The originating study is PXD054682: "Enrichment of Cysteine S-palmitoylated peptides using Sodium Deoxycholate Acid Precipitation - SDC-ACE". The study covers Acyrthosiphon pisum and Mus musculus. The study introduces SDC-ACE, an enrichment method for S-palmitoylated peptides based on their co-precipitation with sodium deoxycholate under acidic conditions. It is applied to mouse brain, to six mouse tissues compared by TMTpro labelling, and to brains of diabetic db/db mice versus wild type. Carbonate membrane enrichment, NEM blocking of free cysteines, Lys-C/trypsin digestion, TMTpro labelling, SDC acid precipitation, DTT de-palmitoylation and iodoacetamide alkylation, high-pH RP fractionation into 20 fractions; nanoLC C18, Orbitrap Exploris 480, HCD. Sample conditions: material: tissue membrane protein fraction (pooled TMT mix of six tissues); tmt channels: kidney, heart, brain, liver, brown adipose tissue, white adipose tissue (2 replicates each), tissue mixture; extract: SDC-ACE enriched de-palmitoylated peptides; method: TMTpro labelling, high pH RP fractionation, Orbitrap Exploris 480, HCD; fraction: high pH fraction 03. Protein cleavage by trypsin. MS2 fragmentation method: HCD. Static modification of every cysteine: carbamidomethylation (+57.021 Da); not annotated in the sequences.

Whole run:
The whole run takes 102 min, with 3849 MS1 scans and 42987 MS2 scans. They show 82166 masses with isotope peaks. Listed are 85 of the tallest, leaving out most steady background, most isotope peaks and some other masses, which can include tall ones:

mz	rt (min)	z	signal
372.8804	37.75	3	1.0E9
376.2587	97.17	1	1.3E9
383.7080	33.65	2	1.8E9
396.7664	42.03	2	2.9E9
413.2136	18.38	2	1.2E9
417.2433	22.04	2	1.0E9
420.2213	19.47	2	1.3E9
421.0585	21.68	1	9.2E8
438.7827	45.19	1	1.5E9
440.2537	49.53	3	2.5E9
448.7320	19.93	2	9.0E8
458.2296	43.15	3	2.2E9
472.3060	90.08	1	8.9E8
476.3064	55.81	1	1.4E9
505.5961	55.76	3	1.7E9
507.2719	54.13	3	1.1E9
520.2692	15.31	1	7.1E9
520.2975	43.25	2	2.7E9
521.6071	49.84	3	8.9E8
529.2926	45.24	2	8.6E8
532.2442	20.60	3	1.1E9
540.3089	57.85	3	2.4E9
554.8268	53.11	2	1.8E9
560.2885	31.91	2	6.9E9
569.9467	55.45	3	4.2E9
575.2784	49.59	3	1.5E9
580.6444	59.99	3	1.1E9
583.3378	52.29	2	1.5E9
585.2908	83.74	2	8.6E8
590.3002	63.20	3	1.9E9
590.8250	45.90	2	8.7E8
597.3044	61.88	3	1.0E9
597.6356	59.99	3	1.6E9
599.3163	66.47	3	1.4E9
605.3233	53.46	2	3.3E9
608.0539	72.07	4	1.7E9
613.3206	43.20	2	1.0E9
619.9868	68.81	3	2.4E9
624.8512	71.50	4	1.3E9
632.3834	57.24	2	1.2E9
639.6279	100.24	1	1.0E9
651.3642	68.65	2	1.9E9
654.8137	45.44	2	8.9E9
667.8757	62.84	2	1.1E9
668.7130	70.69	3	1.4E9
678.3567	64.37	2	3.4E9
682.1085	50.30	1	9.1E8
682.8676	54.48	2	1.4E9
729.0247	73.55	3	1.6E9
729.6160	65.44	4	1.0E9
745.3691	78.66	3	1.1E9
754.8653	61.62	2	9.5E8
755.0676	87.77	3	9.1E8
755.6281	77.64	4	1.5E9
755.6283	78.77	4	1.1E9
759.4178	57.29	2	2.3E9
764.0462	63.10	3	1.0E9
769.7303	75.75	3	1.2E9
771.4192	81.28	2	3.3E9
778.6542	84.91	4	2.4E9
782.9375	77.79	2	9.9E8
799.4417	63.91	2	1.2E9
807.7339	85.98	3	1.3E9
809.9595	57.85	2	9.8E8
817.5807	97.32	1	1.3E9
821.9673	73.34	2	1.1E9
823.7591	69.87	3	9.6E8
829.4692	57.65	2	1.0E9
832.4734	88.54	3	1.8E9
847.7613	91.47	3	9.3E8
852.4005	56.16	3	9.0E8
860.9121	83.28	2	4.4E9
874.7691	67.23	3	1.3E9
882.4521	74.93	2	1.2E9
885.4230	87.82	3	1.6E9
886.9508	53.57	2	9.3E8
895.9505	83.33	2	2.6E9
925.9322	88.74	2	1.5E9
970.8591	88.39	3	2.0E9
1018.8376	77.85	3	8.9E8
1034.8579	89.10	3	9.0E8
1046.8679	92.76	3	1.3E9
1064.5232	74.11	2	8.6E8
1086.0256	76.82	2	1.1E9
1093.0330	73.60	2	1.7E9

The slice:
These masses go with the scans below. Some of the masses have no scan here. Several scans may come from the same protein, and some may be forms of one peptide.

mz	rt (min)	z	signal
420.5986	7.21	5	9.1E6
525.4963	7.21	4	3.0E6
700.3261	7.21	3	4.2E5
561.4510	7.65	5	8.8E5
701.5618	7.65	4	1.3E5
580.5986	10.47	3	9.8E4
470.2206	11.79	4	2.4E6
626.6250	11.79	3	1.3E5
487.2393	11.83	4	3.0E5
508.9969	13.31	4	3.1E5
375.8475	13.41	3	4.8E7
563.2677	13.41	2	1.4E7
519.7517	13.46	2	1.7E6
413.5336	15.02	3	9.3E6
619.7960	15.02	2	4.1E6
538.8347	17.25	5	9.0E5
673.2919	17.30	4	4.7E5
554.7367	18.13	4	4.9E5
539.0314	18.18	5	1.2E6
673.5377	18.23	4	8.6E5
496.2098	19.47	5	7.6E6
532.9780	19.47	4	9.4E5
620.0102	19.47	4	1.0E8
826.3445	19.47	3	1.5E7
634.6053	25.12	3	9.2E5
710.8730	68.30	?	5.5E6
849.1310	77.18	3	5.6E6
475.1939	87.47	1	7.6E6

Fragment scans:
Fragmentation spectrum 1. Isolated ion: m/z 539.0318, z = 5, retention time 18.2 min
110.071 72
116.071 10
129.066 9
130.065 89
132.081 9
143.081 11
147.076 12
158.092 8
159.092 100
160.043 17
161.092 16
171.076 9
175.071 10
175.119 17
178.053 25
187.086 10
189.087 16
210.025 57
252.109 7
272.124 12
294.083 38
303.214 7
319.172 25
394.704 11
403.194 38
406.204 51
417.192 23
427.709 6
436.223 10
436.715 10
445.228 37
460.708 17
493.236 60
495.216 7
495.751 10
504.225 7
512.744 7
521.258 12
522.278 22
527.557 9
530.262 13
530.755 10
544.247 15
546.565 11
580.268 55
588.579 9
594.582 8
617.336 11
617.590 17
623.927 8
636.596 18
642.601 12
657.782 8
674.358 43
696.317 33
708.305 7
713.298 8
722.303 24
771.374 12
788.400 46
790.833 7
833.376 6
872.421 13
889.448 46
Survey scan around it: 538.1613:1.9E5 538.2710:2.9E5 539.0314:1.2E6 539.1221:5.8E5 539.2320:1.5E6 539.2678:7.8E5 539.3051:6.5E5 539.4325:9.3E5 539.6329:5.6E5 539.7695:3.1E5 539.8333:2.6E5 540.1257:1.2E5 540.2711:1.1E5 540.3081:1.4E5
Peak annotations: [(175.119, "y1 +R"), (319.172, "y3 +SG"), (406.204, "y4 +S"), (493.236, "y5 +S"), (580.268, "y6 +S"), (696.317, "b8"), (833.376, "b9 +H"), (417.192, "b9++"), (460.708, "b10++ +S"), (504.225, "b11++ +S"), (657.782, "b14++ +SYG"), (722.303, "b15++ +Q[Deamidated]"), (790.833, "b16++ +H"), (527.557, "b16+++"), (546.565, "b17+++ +G"), (594.582, "b19+++ +SG"), (642.601, "b21+++ +SG"), (158.092, "y1-NH3"), (495.216, "b11-H2O++"), (713.298, "b15-H2O++"), (147.076, "internal SS-CO"), (175.071, "internal SS"), (110.071, "immonium H"), (159.092, "immonium W")]
Sequence: GRHGSGSGHSSSYGQ[Deamidated]HGSGSGWSSSSGR (confident)

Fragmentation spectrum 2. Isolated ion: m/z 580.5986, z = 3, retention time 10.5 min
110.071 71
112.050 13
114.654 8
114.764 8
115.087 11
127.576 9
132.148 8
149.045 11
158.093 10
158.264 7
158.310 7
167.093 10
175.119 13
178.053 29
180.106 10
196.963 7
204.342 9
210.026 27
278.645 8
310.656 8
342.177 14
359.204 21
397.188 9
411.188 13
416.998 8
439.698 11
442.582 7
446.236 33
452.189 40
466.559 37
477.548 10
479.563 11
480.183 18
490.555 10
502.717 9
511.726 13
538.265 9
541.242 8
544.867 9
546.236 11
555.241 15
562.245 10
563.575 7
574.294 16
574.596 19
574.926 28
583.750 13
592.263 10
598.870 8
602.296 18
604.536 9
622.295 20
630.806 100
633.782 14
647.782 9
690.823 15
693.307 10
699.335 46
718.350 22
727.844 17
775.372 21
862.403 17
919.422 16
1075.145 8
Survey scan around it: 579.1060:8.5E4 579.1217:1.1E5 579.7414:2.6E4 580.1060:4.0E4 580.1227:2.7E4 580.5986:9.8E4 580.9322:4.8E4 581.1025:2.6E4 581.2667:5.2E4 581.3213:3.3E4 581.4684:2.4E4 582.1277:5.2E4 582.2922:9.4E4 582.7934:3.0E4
Peak annotations: [(175.119, "y1 +R"), (359.204, "y3 +PS"), (180.106, "y3++"), (446.236, "y4 +S"), (574.294, "y5 +Q"), (718.350, "y7 +SG"), (775.372, "y8 +G"), (862.403, "y9 +S"), (919.422, "y10 +G"), (602.296, "y12++ +RQ"), (630.806, "y13++ +G"), (699.335, "y14++ +H"), (727.844, "y15++ +G"), (480.183, "b5"), (693.307, "b7 +GR"), (411.188, "b8++ +Q"), (439.698, "b9++ +G"), (511.726, "b11++ +SG"), (555.241, "b12++ +S"), (583.750, "b13++ +G"), (647.782, "b14++ +Q"), (158.093, "y1-NH3"), (342.177, "y3-NH3"), (278.645, "y5-H2O++"), (622.295, "y13-NH3++"), (690.823, "y14-NH3++"), (502.717, "b11-H2O++"), (546.236, "b12-H2O++"), (452.189, "a5"), (574.596, "precursor-H2O+++"), (574.926, "precursor-NH3+++"), (110.071, "immonium H")]
Sequence: [Gln->pyro-Glu]-QSSGHGRQGSGSGQSPSR (confident)

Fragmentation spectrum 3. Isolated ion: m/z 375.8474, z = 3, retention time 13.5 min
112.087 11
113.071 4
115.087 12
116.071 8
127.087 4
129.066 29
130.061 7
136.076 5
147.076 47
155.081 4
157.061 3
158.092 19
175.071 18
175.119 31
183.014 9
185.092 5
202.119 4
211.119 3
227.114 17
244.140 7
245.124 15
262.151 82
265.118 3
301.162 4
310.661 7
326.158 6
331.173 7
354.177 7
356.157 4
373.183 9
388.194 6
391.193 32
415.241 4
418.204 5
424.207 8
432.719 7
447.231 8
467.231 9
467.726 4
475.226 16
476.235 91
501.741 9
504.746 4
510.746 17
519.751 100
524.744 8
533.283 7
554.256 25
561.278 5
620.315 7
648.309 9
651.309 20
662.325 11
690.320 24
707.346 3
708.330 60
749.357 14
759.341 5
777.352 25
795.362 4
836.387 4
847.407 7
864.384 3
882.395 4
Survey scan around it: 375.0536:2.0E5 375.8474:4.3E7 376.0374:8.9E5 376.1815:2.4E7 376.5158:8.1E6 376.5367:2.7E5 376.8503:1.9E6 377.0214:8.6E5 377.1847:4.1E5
Peak annotations: [(175.119, "y1 +R"), (262.151, "y2 +S"), (391.193, "y3 +E"), (554.256, "y4 +Y"), (651.309, "y5 +P"), (326.158, "y5++"), (708.330, "y6 +G"), (432.719, "y7++ +R"), (476.235, "y8++ +S"), (519.751, "y9++ +S"), (175.071, "b2 +SS"), (418.204, "b4 +SR"), (475.226, "b5 +G"), (864.384, "b8 +PYE"), (158.092, "y1-NH3"), (244.140, "y2-H2O"), (245.124, "y2-NH3"), (373.183, "y3-H2O"), (690.320, "y6-H2O"), (847.407, "y7-NH3"), (424.207, "y7-NH3++"), (467.231, "y8-H2O++"), (467.726, "y8-NH3++"), (510.746, "y9-H2O++"), (157.061, "b2-H2O"), (147.076, "a2"), (447.231, "a5"), (836.387, "a8"), (127.087, "internal GP-CO"), (155.081, "internal GP"), (301.162, "internal SRG"), (331.173, "internal SSR"), (388.194, "internal SSRG"), (112.087, "immonium R-NH3"), (136.076, "immonium Y")]
Sequence: SSSRGPYESR (confident)

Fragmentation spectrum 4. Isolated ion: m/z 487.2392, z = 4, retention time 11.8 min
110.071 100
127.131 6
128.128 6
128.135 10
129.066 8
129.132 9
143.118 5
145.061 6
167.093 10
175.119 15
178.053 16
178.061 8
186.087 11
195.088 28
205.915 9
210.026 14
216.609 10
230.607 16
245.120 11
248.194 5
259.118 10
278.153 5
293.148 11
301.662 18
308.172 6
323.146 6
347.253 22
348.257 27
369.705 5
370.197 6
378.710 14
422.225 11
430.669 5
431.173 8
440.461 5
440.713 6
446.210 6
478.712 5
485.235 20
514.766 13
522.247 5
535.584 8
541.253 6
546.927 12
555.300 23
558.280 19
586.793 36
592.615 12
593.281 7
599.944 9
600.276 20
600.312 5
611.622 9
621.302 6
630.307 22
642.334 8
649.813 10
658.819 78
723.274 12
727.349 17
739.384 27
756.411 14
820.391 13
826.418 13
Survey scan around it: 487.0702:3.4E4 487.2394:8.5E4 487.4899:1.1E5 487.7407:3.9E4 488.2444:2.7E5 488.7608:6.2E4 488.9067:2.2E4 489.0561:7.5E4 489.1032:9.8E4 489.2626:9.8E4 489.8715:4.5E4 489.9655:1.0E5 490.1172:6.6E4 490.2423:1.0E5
Peak annotations: [(175.119, "y1 +R"), (756.411, "y7"), (378.710, "y7++"), (422.225, "y8++ +S"), (514.766, "y10++ +GQ"), (558.280, "y11++ +S"), (586.793, "y12++ +G"), (658.819, "y14++ +GS"), (727.349, "y15++ +H"), (485.235, "y15+++"), (546.927, "y17+++ +GQ"), (592.615, "y18+++ +H"), (611.622, "y19+++ +G"), (308.172, "b3 +LGH"), (630.307, "b6 +GQH"), (555.300, "y5-NH3"), (278.153, "y5-NH3++"), (642.334, "y6-NH3"), (739.384, "y7-NH3"), (369.705, "y7-H2O++"), (370.197, "y7-NH3++"), (826.418, "y8-NH3"), (621.302, "y13-H2O++"), (649.813, "y14-H2O++"), (143.118, "a2"), (145.061, "internal GS"), (167.093, "internal GH-CO"), (186.087, "internal GQ"), (195.088, "internal GH"), (323.146, "internal HGQ"), (110.071, "immonium H")]
Sequence: LGHGQHGSGSGQSPSPSRGR (confident)

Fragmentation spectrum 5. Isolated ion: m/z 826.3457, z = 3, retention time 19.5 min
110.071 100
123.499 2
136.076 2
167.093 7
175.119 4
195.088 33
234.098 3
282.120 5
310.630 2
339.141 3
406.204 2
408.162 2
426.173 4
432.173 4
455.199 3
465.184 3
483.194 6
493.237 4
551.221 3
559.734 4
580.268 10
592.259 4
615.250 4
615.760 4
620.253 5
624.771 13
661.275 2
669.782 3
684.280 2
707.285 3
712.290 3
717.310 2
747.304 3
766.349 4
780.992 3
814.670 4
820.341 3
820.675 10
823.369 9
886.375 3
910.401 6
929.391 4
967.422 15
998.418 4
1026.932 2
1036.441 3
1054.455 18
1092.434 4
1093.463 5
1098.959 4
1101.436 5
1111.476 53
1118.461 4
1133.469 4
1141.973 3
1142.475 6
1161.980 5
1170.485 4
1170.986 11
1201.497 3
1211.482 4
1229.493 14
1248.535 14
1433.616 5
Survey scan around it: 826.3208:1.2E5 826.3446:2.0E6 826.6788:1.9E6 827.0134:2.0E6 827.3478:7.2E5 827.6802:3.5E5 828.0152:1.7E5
Relative to scan 1, this peptide measures about 214.11 Da lighter. Shared peaks include that scan's y1, y4, y5 and y6. Moved by the same mass, divided by the ion's charge: scan 1's b15++ to 615.250 (b13++ here).
Peak annotations: [(175.119, "y1 +R"), (406.204, "y4 +SSG"), (493.237, "y5 +S"), (580.268, "y6 +S"), (766.349, "y7 +W"), (823.369, "y8 +G"), (910.401, "y9 +S"), (967.422, "y10 +G"), (1054.455, "y11 +S"), (1111.476, "y12 +G"), (1248.535, "y13 +H"), (624.771, "y13++"), (1433.616, "y15 +GQ"), (717.310, "y15++"), (929.391, "y19++"), (1141.973, "y24++"), (1170.485, "y25++ +G"), (195.088, "b2 +HG"), (282.120, "b3 +S"), (339.141, "b4 +G"), (426.173, "b5 +S"), (483.194, "b6 +G"), (620.253, "b7 +H"), (310.630, "b7++"), (707.285, "b8 +S"), (1101.436, "b12"), (551.221, "b12++"), (1229.493, "b13 +Q"), (615.250, "b13++"), (712.290, "b15++ +HG"), (1036.441, "y11-H2O"), (1093.463, "y12-H2O"), (615.760, "y13-H2O++"), (1133.469, "y24-NH3++"), (1161.980, "y25-NH3++"), (408.162, "b5-H2O"), (465.184, "b6-H2O"), (432.173, "b10-H2O++"), (1211.482, "b13-H2O"), (167.093, "a2"), (455.199, "a6"), (592.259, "a7"), (1201.497, "a13"), (820.341, "precursor-H2O+++"), (820.675, "precursor-NH3+++"), (110.071, "immonium H"), (136.076, "immonium Y"), (1142.475, "y24++ M+1")]
Sequence: HGSGSGHSSSYGQHGSGSGWSSSSGR (confident)

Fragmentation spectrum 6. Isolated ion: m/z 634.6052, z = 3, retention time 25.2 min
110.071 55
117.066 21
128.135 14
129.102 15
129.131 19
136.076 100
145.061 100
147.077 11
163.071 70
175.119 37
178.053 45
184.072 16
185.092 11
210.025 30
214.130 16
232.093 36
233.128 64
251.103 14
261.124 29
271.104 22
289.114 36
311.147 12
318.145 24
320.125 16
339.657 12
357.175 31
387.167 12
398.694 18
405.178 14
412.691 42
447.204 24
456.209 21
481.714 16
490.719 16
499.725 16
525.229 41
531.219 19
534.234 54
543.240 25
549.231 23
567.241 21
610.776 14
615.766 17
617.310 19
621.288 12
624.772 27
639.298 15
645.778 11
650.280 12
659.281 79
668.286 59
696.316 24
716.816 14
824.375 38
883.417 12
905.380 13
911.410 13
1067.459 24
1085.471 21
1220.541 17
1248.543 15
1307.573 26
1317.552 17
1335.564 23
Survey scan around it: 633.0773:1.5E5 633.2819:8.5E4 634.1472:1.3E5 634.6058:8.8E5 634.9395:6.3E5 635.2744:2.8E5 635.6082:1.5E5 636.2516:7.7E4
Peak annotations: [(163.071, "y2 +GS"), (567.241, "y6"), (214.130, "b2 +GR"), (639.298, "b7"), (696.316, "b8 +G"), (824.375, "b9 +Q"), (412.691, "b9++"), (911.410, "b10 +S"), (456.209, "b10++"), (499.725, "b11++ +S"), (1085.471, "b12 +S"), (543.240, "b12++"), (1248.543, "b13 +Y"), (624.772, "b13++"), (1335.564, "b14 +S"), (668.286, "b14++"), (716.816, "b15++ +P"), (145.061, "y2-H2O"), (232.093, "y3-H2O"), (289.114, "y4-H2O"), (549.231, "y6-H2O"), (621.288, "b7-H2O"), (311.147, "b7-H2O++"), (339.657, "b8-H2O++"), (447.204, "b10-H2O++"), (490.719, "b11-H2O++"), (1067.459, "b12-H2O"), (534.234, "b12-H2O++"), (615.766, "b13-H2O++"), (1317.552, "b14-H2O"), (659.281, "b14-H2O++"), (883.417, "a10"), (1220.541, "a13"), (1307.573, "a14"), (185.092, "internal SP"), (233.128, "internal PY-CO"), (251.103, "internal SY"), (261.124, "internal PY"), (318.145, "internal PYG"), (405.178, "internal SPYG"), (110.071, "immonium H"), (136.076, "immonium Y")]
Sequence: GRHGSGSGQSSSYSPYGSGS (confident)

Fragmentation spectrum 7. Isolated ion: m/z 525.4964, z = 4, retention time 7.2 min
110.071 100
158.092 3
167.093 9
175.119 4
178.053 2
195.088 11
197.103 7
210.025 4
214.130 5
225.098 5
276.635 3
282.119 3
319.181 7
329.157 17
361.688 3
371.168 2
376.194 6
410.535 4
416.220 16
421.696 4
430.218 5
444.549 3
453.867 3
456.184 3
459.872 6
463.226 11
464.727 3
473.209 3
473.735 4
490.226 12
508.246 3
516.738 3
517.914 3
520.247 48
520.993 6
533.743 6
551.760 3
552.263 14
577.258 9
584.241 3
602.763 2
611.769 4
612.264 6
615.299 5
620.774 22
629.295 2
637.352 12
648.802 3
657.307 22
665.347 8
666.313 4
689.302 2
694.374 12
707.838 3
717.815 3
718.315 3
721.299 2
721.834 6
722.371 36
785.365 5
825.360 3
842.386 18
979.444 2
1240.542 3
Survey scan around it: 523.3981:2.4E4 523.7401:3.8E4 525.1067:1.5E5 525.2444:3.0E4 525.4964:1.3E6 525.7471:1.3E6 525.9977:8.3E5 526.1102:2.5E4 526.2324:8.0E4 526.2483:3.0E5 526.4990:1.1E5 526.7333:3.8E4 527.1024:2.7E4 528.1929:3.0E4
Peak annotations: [(175.119, "y1 +R"), (376.194, "y4 +GSG"), (463.226, "y5 +S"), (520.247, "y6 +G"), (657.307, "y7 +H"), (329.157, "y7++"), (785.365, "y8 +Q"), (842.386, "y9 +G"), (421.696, "y9++"), (979.444, "y10 +H"), (490.226, "y10++"), (533.743, "y11++ +S"), (577.258, "y12++ +S"), (1240.542, "y13 +S"), (620.774, "y13++"), (689.302, "y14++ +H"), (459.872, "y14+++"), (717.815, "y15++ +G"), (214.130, "b2 +GR"), (552.263, "b6"), (276.635, "b6++"), (665.347, "b7 +L"), (722.371, "b8 +G"), (361.688, "b8++"), (430.218, "b9++ +H"), (473.735, "b10++ +S"), (629.295, "b13++ +SSH"), (721.834, "b15++ +GQ"), (158.092, "y1-NH3"), (825.360, "y9-NH3"), (611.769, "y13-H2O++"), (612.264, "y13-NH3++"), (197.103, "b2-NH3"), (167.093, "b3-H2O++"), (464.727, "b10-H2O++"), (508.246, "b11-H2O++"), (551.760, "b12-H2O++"), (648.802, "b14-H2O++"), (637.352, "a7"), (694.374, "a8"), (520.993, "precursor-H2O++++"), (195.088, "internal HG"), (225.098, "internal HS"), (282.119, "internal HGS"), (110.071, "immonium H"), (718.315, "y15++ M+1")]
Sequence: GRHGSGLGHSSSHGQHGSGSGR (confident)

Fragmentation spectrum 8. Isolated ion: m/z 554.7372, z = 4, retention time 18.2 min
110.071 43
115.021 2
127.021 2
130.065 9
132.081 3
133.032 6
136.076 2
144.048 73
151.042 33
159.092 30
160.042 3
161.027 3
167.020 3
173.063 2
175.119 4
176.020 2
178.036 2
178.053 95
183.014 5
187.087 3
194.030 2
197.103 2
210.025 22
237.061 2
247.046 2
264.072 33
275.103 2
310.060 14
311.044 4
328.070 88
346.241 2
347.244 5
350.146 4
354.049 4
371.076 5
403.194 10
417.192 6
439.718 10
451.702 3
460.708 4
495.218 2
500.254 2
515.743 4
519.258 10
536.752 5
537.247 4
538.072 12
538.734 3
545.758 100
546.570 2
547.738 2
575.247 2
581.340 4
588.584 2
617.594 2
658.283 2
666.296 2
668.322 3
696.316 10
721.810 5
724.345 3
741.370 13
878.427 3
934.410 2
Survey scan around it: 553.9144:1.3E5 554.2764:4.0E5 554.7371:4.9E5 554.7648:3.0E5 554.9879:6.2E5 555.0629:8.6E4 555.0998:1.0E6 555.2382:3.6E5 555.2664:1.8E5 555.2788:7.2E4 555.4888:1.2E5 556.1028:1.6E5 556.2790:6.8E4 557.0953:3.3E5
Compared with scan 1, this peptide measures about 475.20 Da lighter. Recurring here: scan 1's b8, b9++ and b10++.
Peak annotations: [(696.316, "b8"), (417.192, "b9++ +H"), (460.708, "b10++ +S"), (547.738, "b12++ +SS"), (721.810, "b15++ +YGQ"), (575.247, "b18+++ +HGS"), (197.103, "b2-NH3"), (451.702, "b10-H2O++"), (495.218, "b11-H2O++"), (538.734, "b12-H2O++"), (668.322, "a8"), (110.071, "immonium H"), (136.076, "immonium Y"), (159.092, "immonium W")]
Sequence: GRHGSGSGHSSSYGQHGSGSGWS (fairly confident)

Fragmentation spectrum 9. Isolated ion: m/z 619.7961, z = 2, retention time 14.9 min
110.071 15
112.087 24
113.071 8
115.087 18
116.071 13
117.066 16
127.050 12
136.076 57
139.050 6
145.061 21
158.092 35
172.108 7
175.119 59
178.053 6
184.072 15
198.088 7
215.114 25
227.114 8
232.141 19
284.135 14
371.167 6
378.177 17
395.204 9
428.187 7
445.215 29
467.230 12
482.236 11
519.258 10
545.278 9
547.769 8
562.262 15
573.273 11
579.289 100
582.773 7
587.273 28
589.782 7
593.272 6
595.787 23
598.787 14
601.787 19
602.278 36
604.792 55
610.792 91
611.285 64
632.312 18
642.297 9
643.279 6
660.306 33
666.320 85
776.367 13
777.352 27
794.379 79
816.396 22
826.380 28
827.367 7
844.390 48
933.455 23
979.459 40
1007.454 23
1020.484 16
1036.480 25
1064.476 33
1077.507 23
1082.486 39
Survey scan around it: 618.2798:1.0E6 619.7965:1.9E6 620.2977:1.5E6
Peak annotations: [(175.119, "y1 +R"), (232.141, "y2 +G"), (395.204, "y3 +Y"), (482.236, "y4 +S"), (579.289, "y5 +P"), (666.320, "y6 +S"), (794.379, "y7 +Q"), (519.258, "y9++ +SR"), (547.769, "y10++ +G"), (145.061, "b2 +GS"), (445.215, "b5 +GSR"), (573.273, "b6 +Q"), (660.306, "b7 +S"), (844.390, "b9 +PS"), (1007.454, "b10 +Y"), (1064.476, "b11 +G"), (158.092, "y1-NH3"), (215.114, "y2-NH3"), (378.177, "y3-NH3"), (562.262, "y5-NH3"), (776.367, "y7-H2O"), (777.352, "y7-NH3"), (933.455, "y8-NH3"), (467.230, "y8-NH3++"), (1020.484, "y9-NH3"), (1077.507, "y10-NH3"), (582.773, "y11-NH3++"), (127.050, "b2-H2O"), (184.072, "b3-H2O"), (428.187, "b5-NH3"), (642.297, "b7-H2O"), (643.279, "b7-NH3"), (826.380, "b9-H2O"), (827.367, "b9-NH3"), (117.066, "a2"), (545.278, "a6"), (632.312, "a7"), (816.396, "a9"), (979.459, "a10"), (1036.480, "a11"), (610.792, "precursor-H2O++"), (611.285, "precursor-NH3++"), (112.087, "immonium R-NH3"), (136.076, "immonium Y")]
Sequence: GSGSRQSPSYGR (confident)

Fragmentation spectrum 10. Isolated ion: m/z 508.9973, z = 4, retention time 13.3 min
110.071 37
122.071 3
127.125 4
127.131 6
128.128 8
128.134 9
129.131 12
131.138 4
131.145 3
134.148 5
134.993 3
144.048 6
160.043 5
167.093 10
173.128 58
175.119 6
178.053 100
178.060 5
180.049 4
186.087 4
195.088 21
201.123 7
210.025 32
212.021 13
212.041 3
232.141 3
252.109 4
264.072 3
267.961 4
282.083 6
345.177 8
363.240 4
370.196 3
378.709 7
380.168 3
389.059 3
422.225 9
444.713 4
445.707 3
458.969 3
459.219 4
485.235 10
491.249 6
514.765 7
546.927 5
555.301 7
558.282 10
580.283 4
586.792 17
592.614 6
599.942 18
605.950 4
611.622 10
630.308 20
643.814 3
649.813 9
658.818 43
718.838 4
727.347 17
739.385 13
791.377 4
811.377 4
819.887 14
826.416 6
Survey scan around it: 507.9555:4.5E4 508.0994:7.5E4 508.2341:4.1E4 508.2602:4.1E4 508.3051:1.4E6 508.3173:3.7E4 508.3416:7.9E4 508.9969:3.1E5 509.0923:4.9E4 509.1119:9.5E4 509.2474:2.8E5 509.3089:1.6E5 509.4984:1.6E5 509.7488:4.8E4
Relative to scan 4, this peptide measures about 87.03 Da heavier. The peaks in common include scan 4's y11++, y12++, y14++, y15++, y15+++, y17+++, y18+++ and y19+++.
Peak annotations: [(175.119, "y1 +R"), (232.141, "y2 +G"), (378.709, "y7++"), (422.225, "y8++ +S"), (514.765, "y10++ +GQ"), (558.282, "y11++ +S"), (586.792, "y12++ +G"), (630.308, "y13++ +S"), (658.818, "y14++ +G"), (727.347, "y15++ +H"), (485.235, "y15+++"), (791.377, "y16++ +Q"), (819.887, "y17++ +G"), (546.927, "y17+++"), (592.614, "y18+++ +H"), (444.713, "y18++++"), (611.622, "y19+++ +G"), (458.969, "y19++++"), (201.123, "b2 +SL"), (580.283, "b6"), (555.301, "y5-NH3"), (739.385, "y7-NH3"), (370.196, "y7-NH3++"), (826.416, "y8-NH3"), (649.813, "y14-H2O++"), (718.838, "y15-NH3++"), (811.377, "y17-NH3++"), (173.128, "a2"), (167.093, "internal GH-CO"), (186.087, "internal GQ"), (195.088, "internal GH"), (252.109, "internal GHG"), (380.168, "internal GHGQ"), (110.071, "immonium H"), (459.219, "y19++++ M+1")]
Sequence: SLGHGQHGSGSGQSPSPSRGR (confident)

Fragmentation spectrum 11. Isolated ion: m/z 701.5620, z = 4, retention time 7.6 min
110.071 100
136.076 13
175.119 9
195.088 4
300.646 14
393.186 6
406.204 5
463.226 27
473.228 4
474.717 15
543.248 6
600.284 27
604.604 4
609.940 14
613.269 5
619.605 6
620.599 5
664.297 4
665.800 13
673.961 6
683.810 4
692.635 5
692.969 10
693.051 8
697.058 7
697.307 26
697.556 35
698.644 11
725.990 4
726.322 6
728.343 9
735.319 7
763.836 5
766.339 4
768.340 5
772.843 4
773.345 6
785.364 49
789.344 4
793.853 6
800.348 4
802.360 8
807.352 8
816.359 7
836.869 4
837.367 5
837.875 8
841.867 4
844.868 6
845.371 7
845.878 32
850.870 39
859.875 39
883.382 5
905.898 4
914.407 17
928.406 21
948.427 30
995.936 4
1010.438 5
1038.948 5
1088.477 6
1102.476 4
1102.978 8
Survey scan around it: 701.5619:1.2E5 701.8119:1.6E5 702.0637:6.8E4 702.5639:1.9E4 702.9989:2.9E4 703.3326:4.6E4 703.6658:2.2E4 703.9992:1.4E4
Peak annotations: [(175.119, "y1 +R"), (406.204, "y4 +SGS"), (463.226, "y5 +G"), (600.284, "y6 +H"), (300.646, "y6++"), (728.343, "y7 +Q"), (785.364, "y8 +G"), (393.186, "y8++"), (948.427, "y9 +Y"), (474.717, "y9++"), (543.248, "y10++ +H"), (789.344, "b8"), (473.228, "b9++ +R"), (772.843, "b16++"), (816.359, "b17++ +S"), (859.875, "b18++ +S"), (928.406, "b19++ +H"), (692.635, "b21+++ +YG"), (1102.476, "b22++ +Q"), (735.319, "b22+++"), (768.340, "y8-NH3"), (763.836, "b16-H2O++"), (807.352, "b17-H2O++"), (850.870, "b18-H2O++"), (697.058, "precursor-H2O++++"), (697.307, "precursor-NH3++++"), (195.088, "internal HG"), (110.071, "immonium H"), (136.076, "immonium Y"), (692.969, "b21+++ M+1"), (697.556, "precursor-NH3++++ M+1"), (773.345, "b16++ M+1"), (1102.978, "b22++ M+1")]
Sequence: SGQSSRGERHGSSSGSSSHYGQHGSGSR (fairly confident)

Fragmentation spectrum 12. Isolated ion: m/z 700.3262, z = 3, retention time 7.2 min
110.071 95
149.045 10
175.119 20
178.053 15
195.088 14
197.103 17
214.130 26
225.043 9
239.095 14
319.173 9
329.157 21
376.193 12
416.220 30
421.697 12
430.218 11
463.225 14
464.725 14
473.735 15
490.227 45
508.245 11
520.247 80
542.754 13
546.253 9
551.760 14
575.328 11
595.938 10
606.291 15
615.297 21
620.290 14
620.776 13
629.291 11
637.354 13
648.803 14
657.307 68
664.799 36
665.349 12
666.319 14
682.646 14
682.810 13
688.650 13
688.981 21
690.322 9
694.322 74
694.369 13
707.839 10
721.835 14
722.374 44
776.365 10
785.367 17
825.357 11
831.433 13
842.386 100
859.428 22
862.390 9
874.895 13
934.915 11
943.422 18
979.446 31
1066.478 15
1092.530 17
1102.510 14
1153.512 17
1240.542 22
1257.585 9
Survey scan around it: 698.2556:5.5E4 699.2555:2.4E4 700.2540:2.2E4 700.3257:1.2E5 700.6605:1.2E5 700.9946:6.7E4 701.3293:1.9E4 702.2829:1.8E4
Same neutral mass as scan 7, at another charge and at about the same time. Shared peaks include that scan's y7++, y8, y9, y9++, y10, y10++, y13 and y13++.
Peak annotations: [(175.119, "y1 +R"), (319.173, "y3 +SG"), (376.193, "y4 +G"), (463.225, "y5 +S"), (520.247, "y6 +G"), (657.307, "y7 +H"), (329.157, "y7++"), (785.367, "y8 +Q"), (842.386, "y9 +G"), (421.697, "y9++"), (979.446, "y10 +H"), (490.227, "y10++"), (1066.478, "y11 +S"), (1153.512, "y12 +S"), (1240.542, "y13 +S"), (620.776, "y13++"), (874.895, "y19++"), (943.422, "y20++ +H"), (214.130, "b2 +GR"), (665.349, "b7"), (722.374, "b8 +G"), (859.428, "b9 +H"), (430.218, "b9++"), (473.735, "b10++ +S"), (1257.585, "b13 +SSH"), (629.291, "b13++"), (721.835, "b15++ +GQ"), (862.390, "b18++ +HGS"), (825.357, "y9-NH3"), (934.915, "y20-NH3++"), (197.103, "b2-NH3"), (464.725, "b10-H2O++"), (508.245, "b11-H2O++"), (1102.510, "b12-H2O"), (551.760, "b12-H2O++"), (620.290, "b13-H2O++"), (648.803, "b14-H2O++"), (637.354, "a7"), (831.433, "a9"), (694.322, "precursor-H2O+++"), (195.088, "internal HG"), (110.071, "immonium H")]
Sequence: GRHGSGLGHSSSHGQHGSGSGR (confident)

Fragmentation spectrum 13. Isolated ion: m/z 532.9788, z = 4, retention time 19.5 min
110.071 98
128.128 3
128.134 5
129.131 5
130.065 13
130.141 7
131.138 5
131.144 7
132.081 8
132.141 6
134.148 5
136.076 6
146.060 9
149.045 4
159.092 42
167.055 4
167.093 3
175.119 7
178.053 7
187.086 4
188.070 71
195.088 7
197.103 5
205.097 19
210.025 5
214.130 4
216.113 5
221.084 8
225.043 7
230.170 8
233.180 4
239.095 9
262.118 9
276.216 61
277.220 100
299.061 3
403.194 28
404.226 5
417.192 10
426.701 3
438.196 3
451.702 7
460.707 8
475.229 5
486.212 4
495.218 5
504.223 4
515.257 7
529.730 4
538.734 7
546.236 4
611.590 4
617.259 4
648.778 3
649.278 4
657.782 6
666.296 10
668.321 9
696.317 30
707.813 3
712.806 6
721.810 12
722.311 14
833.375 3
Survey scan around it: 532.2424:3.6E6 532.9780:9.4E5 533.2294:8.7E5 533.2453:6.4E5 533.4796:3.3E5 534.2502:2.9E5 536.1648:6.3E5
Against scan 8, this peptide measures about 87.03 Da lighter. The peaks in common include scan 8's b8, b9++, b10++ and b15++. Moved by the same mass, divided by the ion's charge: scan 8's b12++ to 504.223 (b11++ here), b18+++ to 546.236 (b17+++ here).
Peak annotations: [(205.097, "y1 +W"), (262.118, "y2 +G"), (214.130, "b2 +GR"), (696.317, "b8"), (833.375, "b9 +H"), (417.192, "b9++"), (460.707, "b10++ +S"), (504.223, "b11++ +S"), (657.782, "b14++ +SYG"), (721.810, "b15++ +Q"), (546.236, "b17+++ +HG"), (187.086, "y1-H2O"), (197.103, "b2-NH3"), (167.093, "b3-H2O++"), (451.702, "b10-H2O++"), (495.218, "b11-H2O++"), (538.734, "b12-H2O++"), (712.806, "b15-H2O++"), (668.321, "a8"), (486.212, "internal YGQH"), (110.071, "immonium H"), (136.076, "immonium Y"), (159.092, "immonium W"), (722.311, "b15++ M+1")]
Sequence: GRHGSGSGHSSSYGQHGSGSGW (fairly confident)

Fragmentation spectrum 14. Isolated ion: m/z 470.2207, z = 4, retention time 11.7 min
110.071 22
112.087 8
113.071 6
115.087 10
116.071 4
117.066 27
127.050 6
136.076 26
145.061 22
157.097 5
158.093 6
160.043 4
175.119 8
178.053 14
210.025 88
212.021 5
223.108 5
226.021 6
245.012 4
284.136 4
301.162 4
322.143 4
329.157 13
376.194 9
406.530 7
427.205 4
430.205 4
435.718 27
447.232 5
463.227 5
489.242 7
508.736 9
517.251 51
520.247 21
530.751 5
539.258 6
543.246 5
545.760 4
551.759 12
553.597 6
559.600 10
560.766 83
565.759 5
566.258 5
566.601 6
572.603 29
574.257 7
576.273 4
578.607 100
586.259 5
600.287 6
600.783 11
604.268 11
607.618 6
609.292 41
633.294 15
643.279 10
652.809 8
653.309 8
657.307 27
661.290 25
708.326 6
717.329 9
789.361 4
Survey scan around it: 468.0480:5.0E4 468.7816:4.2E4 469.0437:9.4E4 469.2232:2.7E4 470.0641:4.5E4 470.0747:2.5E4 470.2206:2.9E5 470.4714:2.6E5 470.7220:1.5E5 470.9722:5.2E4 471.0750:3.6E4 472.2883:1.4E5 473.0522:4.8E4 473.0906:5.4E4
Peak annotations: [(175.119, "y1 +R"), (376.194, "y4 +GSG"), (463.227, "y5 +S"), (520.247, "y6 +G"), (657.307, "y7 +H"), (329.157, "y7++"), (435.718, "y9++ +GR"), (517.251, "y10++ +Y"), (560.766, "y11++ +S"), (609.292, "y12++ +P"), (406.530, "y12+++"), (652.809, "y13++ +S"), (717.329, "y14++ +Q[Deamidated]"), (559.600, "y16+++ +SR"), (578.607, "y17+++ +G"), (607.618, "y18+++ +S"), (145.061, "b2 +GS"), (223.108, "b5++ +GSR"), (574.257, "b6 +Q[Deamidated]"), (661.290, "b7 +S"), (708.326, "b14++"), (158.093, "y1-NH3"), (301.162, "y3-H2O"), (508.736, "y10-NH3++"), (551.759, "y11-H2O++"), (600.287, "y12-H2O++"), (600.783, "y12-NH3++"), (127.050, "b2-H2O"), (427.205, "b5-H2O"), (643.279, "b7-H2O"), (322.143, "b7-H2O++"), (117.066, "a2"), (633.294, "a7"), (430.205, "internal GSRQ[Deamidated]"), (110.071, "immonium H"), (112.087, "immonium R-NH3"), (136.076, "immonium Y"), (653.309, "y13++ M+1")]
Sequence: GSGSRQ[Deamidated]SPSYGRHGSGSGR (confident)

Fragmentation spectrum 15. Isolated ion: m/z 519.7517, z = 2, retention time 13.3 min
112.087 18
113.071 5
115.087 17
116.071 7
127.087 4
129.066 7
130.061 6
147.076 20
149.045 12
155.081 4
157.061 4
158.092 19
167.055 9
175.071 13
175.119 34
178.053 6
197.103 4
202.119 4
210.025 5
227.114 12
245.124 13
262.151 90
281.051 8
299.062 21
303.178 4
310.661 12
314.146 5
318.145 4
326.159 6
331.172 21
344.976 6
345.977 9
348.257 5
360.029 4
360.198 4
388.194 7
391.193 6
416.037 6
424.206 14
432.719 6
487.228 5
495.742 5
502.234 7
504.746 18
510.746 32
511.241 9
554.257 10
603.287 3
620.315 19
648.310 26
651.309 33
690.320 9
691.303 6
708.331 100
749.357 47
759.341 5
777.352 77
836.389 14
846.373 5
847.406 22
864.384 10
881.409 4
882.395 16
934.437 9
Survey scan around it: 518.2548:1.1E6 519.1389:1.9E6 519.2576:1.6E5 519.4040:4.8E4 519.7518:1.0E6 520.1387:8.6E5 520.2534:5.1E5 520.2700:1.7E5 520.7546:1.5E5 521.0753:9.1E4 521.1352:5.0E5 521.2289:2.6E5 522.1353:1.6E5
Relative to scan 3, the neutral mass is about 87.03 Da lighter. The peaks in common include that scan's y1, y2, y3, y4, y5, y5++, y6 and y7++. Moved by the same mass: that scan's b4 to 331.172 (b3 here), b5 to 388.194 (b4 here), b8 to 777.352 (b7 here).
Peak annotations: [(175.119, "y1 +R"), (262.151, "y2 +S"), (391.193, "y3 +E"), (554.257, "y4 +Y"), (651.309, "y5 +P"), (326.159, "y5++"), (708.331, "y6 +G"), (432.719, "y7++ +R"), (175.071, "b2 +SS"), (331.172, "b3 +R"), (388.194, "b4 +G"), (648.310, "b6 +PY"), (777.352, "b7 +E"), (864.384, "b8 +S"), (158.092, "y1-NH3"), (245.124, "y2-NH3"), (690.320, "y6-H2O"), (691.303, "y6-NH3"), (847.406, "y7-NH3"), (424.206, "y7-NH3++"), (934.437, "y8-NH3"), (157.061, "b2-H2O"), (314.146, "b3-NH3"), (759.341, "b7-H2O"), (846.373, "b8-H2O"), (147.076, "a2"), (303.178, "a3"), (360.198, "a4"), (620.315, "a6"), (749.357, "a7"), (836.389, "a8"), (510.746, "precursor-H2O++"), (511.241, "precursor-NH3++"), (127.087, "internal GP-CO"), (155.081, "internal GP"), (318.145, "internal GPY"), (112.087, "immonium R-NH3")]
Sequence: SSRGPYESR (confident)

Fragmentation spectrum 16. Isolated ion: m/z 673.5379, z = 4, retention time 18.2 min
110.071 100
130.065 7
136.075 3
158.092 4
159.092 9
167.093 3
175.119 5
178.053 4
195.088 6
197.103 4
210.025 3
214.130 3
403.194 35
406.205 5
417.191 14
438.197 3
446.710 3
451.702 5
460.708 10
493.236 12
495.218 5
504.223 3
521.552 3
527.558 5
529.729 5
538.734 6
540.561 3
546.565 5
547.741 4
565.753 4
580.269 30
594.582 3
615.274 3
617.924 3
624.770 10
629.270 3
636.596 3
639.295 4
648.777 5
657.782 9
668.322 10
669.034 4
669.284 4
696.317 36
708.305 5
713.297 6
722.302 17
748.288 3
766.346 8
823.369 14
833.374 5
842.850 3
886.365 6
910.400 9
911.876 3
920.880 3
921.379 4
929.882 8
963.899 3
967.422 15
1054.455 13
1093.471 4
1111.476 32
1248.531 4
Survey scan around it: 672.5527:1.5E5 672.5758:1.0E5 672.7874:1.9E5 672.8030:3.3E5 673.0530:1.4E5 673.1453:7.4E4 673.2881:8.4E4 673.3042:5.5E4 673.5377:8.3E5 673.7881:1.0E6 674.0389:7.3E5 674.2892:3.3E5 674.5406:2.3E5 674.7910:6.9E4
The same neutral mass as scan 1, at another charge and at about the same time. Shared peaks include that scan's b15++, b16+++, b17+++, b19+++, y1, y4, y5 and y6.
Peak annotations: [(175.119, "y1 +R"), (406.205, "y4 +SSG"), (493.236, "y5 +S"), (580.269, "y6 +S"), (766.346, "y7 +W"), (823.369, "y8 +G"), (910.400, "y9 +S"), (967.422, "y10 +G"), (1054.455, "y11 +S"), (1111.476, "y12 +G"), (1248.531, "y13 +H"), (624.770, "y13++"), (842.850, "y17++"), (886.365, "y18++ +S"), (929.882, "y19++ +S"), (214.130, "b2 +GR"), (639.295, "b7"), (696.317, "b8 +G"), (833.374, "b9 +H"), (417.191, "b9++"), (460.708, "b10++ +S"), (504.223, "b11++ +S"), (547.741, "b12++ +S"), (629.270, "b13++ +Y"), (657.782, "b14++ +G"), (722.302, "b15++ +Q[Deamidated]"), (527.558, "b16+++ +H"), (546.565, "b17+++ +G"), (594.582, "b19+++ +SG"), (158.092, "y1-NH3"), (1093.471, "y12-H2O"), (920.880, "y19-H2O++"), (197.103, "b2-NH3"), (167.093, "b3-H2O++"), (451.702, "b10-H2O++"), (495.218, "b11-H2O++"), (538.734, "b12-H2O++"), (648.777, "b14-H2O++"), (713.297, "b15-H2O++"), (668.322, "a8"), (669.034, "precursor-H2O++++"), (669.284, "precursor-NH3++++"), (195.088, "internal HG"), (110.071, "immonium H"), (136.075, "immonium Y"), (159.092, "immonium W"), (921.379, "y19-H2O++ M+1")]
Sequence: GRHGSGSGHSSSYGQ[Deamidated]HGSGSGWSSSSGR (confident)

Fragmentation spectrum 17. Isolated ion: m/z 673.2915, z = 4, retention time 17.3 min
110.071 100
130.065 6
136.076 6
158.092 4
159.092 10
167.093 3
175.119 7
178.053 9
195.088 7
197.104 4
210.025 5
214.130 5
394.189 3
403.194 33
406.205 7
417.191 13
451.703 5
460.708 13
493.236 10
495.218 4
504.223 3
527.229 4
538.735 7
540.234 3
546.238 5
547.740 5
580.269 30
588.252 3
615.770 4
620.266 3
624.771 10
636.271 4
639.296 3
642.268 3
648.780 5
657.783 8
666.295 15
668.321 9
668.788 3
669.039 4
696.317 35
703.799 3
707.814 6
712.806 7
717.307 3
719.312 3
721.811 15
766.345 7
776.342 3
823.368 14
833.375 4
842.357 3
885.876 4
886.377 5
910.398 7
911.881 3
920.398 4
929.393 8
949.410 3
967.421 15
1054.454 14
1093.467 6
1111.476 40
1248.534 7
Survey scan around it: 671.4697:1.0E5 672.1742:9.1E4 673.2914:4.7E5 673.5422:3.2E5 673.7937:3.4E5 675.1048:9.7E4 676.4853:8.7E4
Against scan 16, the neutral mass is about 0.99 Da lighter. Shared peaks include scan 16's y7, y8, y9, y10, y11, y12, y13 and y13++. Shifted by that mass, divided by the ion's charge: that scan's b15++ to 721.811, b16+++ to 527.229, b17+++ to 546.238, y17++ to 842.357, y18++ to 885.876.
Peak annotations: [(175.119, "y1 +R"), (406.205, "y4 +SSG"), (493.236, "y5 +S"), (580.269, "y6 +S"), (766.345, "y7 +W"), (823.368, "y8 +G"), (910.398, "y9 +S"), (967.421, "y10 +G"), (1054.454, "y11 +S"), (1111.476, "y12 +G"), (1248.534, "y13 +H"), (624.771, "y13++"), (717.307, "y15++ +GQ"), (842.357, "y17++ +SY"), (885.876, "y18++ +S"), (929.393, "y19++ +S"), (214.130, "b2 +GR"), (639.296, "b7"), (696.317, "b8 +G"), (833.375, "b9 +H"), (417.191, "b9++"), (460.708, "b10++ +S"), (504.223, "b11++ +S"), (547.740, "b12++ +S"), (657.783, "b14++ +YG"), (721.811, "b15++ +Q"), (527.229, "b16+++ +H"), (546.238, "b17+++ +G"), (642.268, "b21+++"), (158.092, "y1-NH3"), (949.410, "y10-H2O"), (1093.467, "y12-H2O"), (615.770, "y13-H2O++"), (197.104, "b2-NH3"), (167.093, "b3-H2O++"), (451.703, "b10-H2O++"), (495.218, "b11-H2O++"), (538.735, "b12-H2O++"), (620.266, "b13-H2O++"), (648.780, "b14-H2O++"), (712.806, "b15-H2O++"), (668.321, "a8"), (668.788, "precursor-H2O++++"), (669.039, "precursor-NH3++++"), (195.088, "internal HG"), (110.071, "immonium H"), (136.076, "immonium Y"), (159.092, "immonium W"), (886.377, "y18++ M+1")]
Sequence: GRHGSGSGHSSSYGQHGSGSGWSSSSGR (confident)

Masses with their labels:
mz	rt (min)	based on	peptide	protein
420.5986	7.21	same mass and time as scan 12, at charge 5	GRHGSGLGHSSSHGQHGSGSGR	HRNR of Homo sapiens, a contaminant
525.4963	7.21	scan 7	GRHGSGLGHSSSHGQHGSGSGR	HRNR of Homo sapiens, a contaminant
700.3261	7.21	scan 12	GRHGSGLGHSSSHGQHGSGSGR	HRNR of Homo sapiens, a contaminant
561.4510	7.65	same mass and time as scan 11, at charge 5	SGQSSRGERHGSSSGSSSHYGQHGSGSR	HRNR of Homo sapiens, a contaminant
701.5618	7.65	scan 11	SGQSSRGERHGSSSGSSSHYGQHGSGSR	HRNR of Homo sapiens, a contaminant
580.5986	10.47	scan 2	[Gln->pyro-Glu]-QSSGHGRQGSGSGQSPSR	HRNR of Homo sapiens, a contaminant
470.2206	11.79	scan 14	GSGSRQ[Deamidated]SPSYGRHGSGSGR	HRNR of Homo sapiens, a contaminant
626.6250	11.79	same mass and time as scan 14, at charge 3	GSGSRQ[Deamidated]SPSYGRHGSGSGR	HRNR of Homo sapiens, a contaminant
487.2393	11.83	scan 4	LGHGQHGSGSGQSPSPSRGR	HRNR of Homo sapiens, a contaminant
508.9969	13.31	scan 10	SLGHGQHGSGSGQSPSPSRGR	HRNR of Homo sapiens, a contaminant
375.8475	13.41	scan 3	SSSRGPYESR	HRNR of Homo sapiens, a contaminant
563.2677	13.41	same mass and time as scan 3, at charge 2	SSSRGPYESR	HRNR of Homo sapiens, a contaminant
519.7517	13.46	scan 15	SSRGPYESR	HRNR of Homo sapiens, a contaminant
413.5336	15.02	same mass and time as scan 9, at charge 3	GSGSRQSPSYGR	HRNR of Homo sapiens, a contaminant
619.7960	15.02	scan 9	GSGSRQSPSYGR	HRNR of Homo sapiens, a contaminant
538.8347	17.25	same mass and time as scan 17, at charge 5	GRHGSGSGHSSSYGQHGSGSGWSSSSGR	HRNR of Homo sapiens, a contaminant
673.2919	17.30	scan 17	GRHGSGSGHSSSYGQHGSGSGWSSSSGR	HRNR of Homo sapiens, a contaminant
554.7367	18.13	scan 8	GRHGSGSGHSSSYGQHGSGSGWS	HRNR of Homo sapiens, a contaminant
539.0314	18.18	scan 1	GRHGSGSGHSSSYGQ[Deamidated]HGSGSGWSSSSGR	HRNR of Homo sapiens, a contaminant
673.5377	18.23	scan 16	GRHGSGSGHSSSYGQ[Deamidated]HGSGSGWSSSSGR	HRNR of Homo sapiens, a contaminant
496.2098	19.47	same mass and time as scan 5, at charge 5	HGSGSGHSSSYGQHGSGSGWSSSSGR	HRNR of Homo sapiens, a contaminant
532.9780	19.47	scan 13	GRHGSGSGHSSSYGQHGSGSGW	HRNR of Homo sapiens, a contaminant
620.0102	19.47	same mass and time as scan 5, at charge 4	HGSGSGHSSSYGQHGSGSGWSSSSGR	HRNR of Homo sapiens, a contaminant
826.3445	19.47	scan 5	HGSGSGHSSSYGQHGSGSGWSSSSGR	HRNR of Homo sapiens, a contaminant
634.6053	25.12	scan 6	GRHGSGSGQSSSYSPYGSGS	HRNR of Homo sapiens, a contaminant
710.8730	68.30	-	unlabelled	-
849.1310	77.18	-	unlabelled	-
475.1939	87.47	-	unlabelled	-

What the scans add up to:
- Scans 1, 2, 3, 4, 5, 6, 7, 8, 9, 10, 11, 12, 13, 14, 15, 16 and 17: 14 peptides of Hornerin (HRNR, Q86YZ3, Homo sapiens), a common contaminant. These scans cover residues 993-1013, 1132-1150, 1200-1227, 1246-1277, 1363-1390, 1482-1501 and 1698-1715 of its 2850 residues.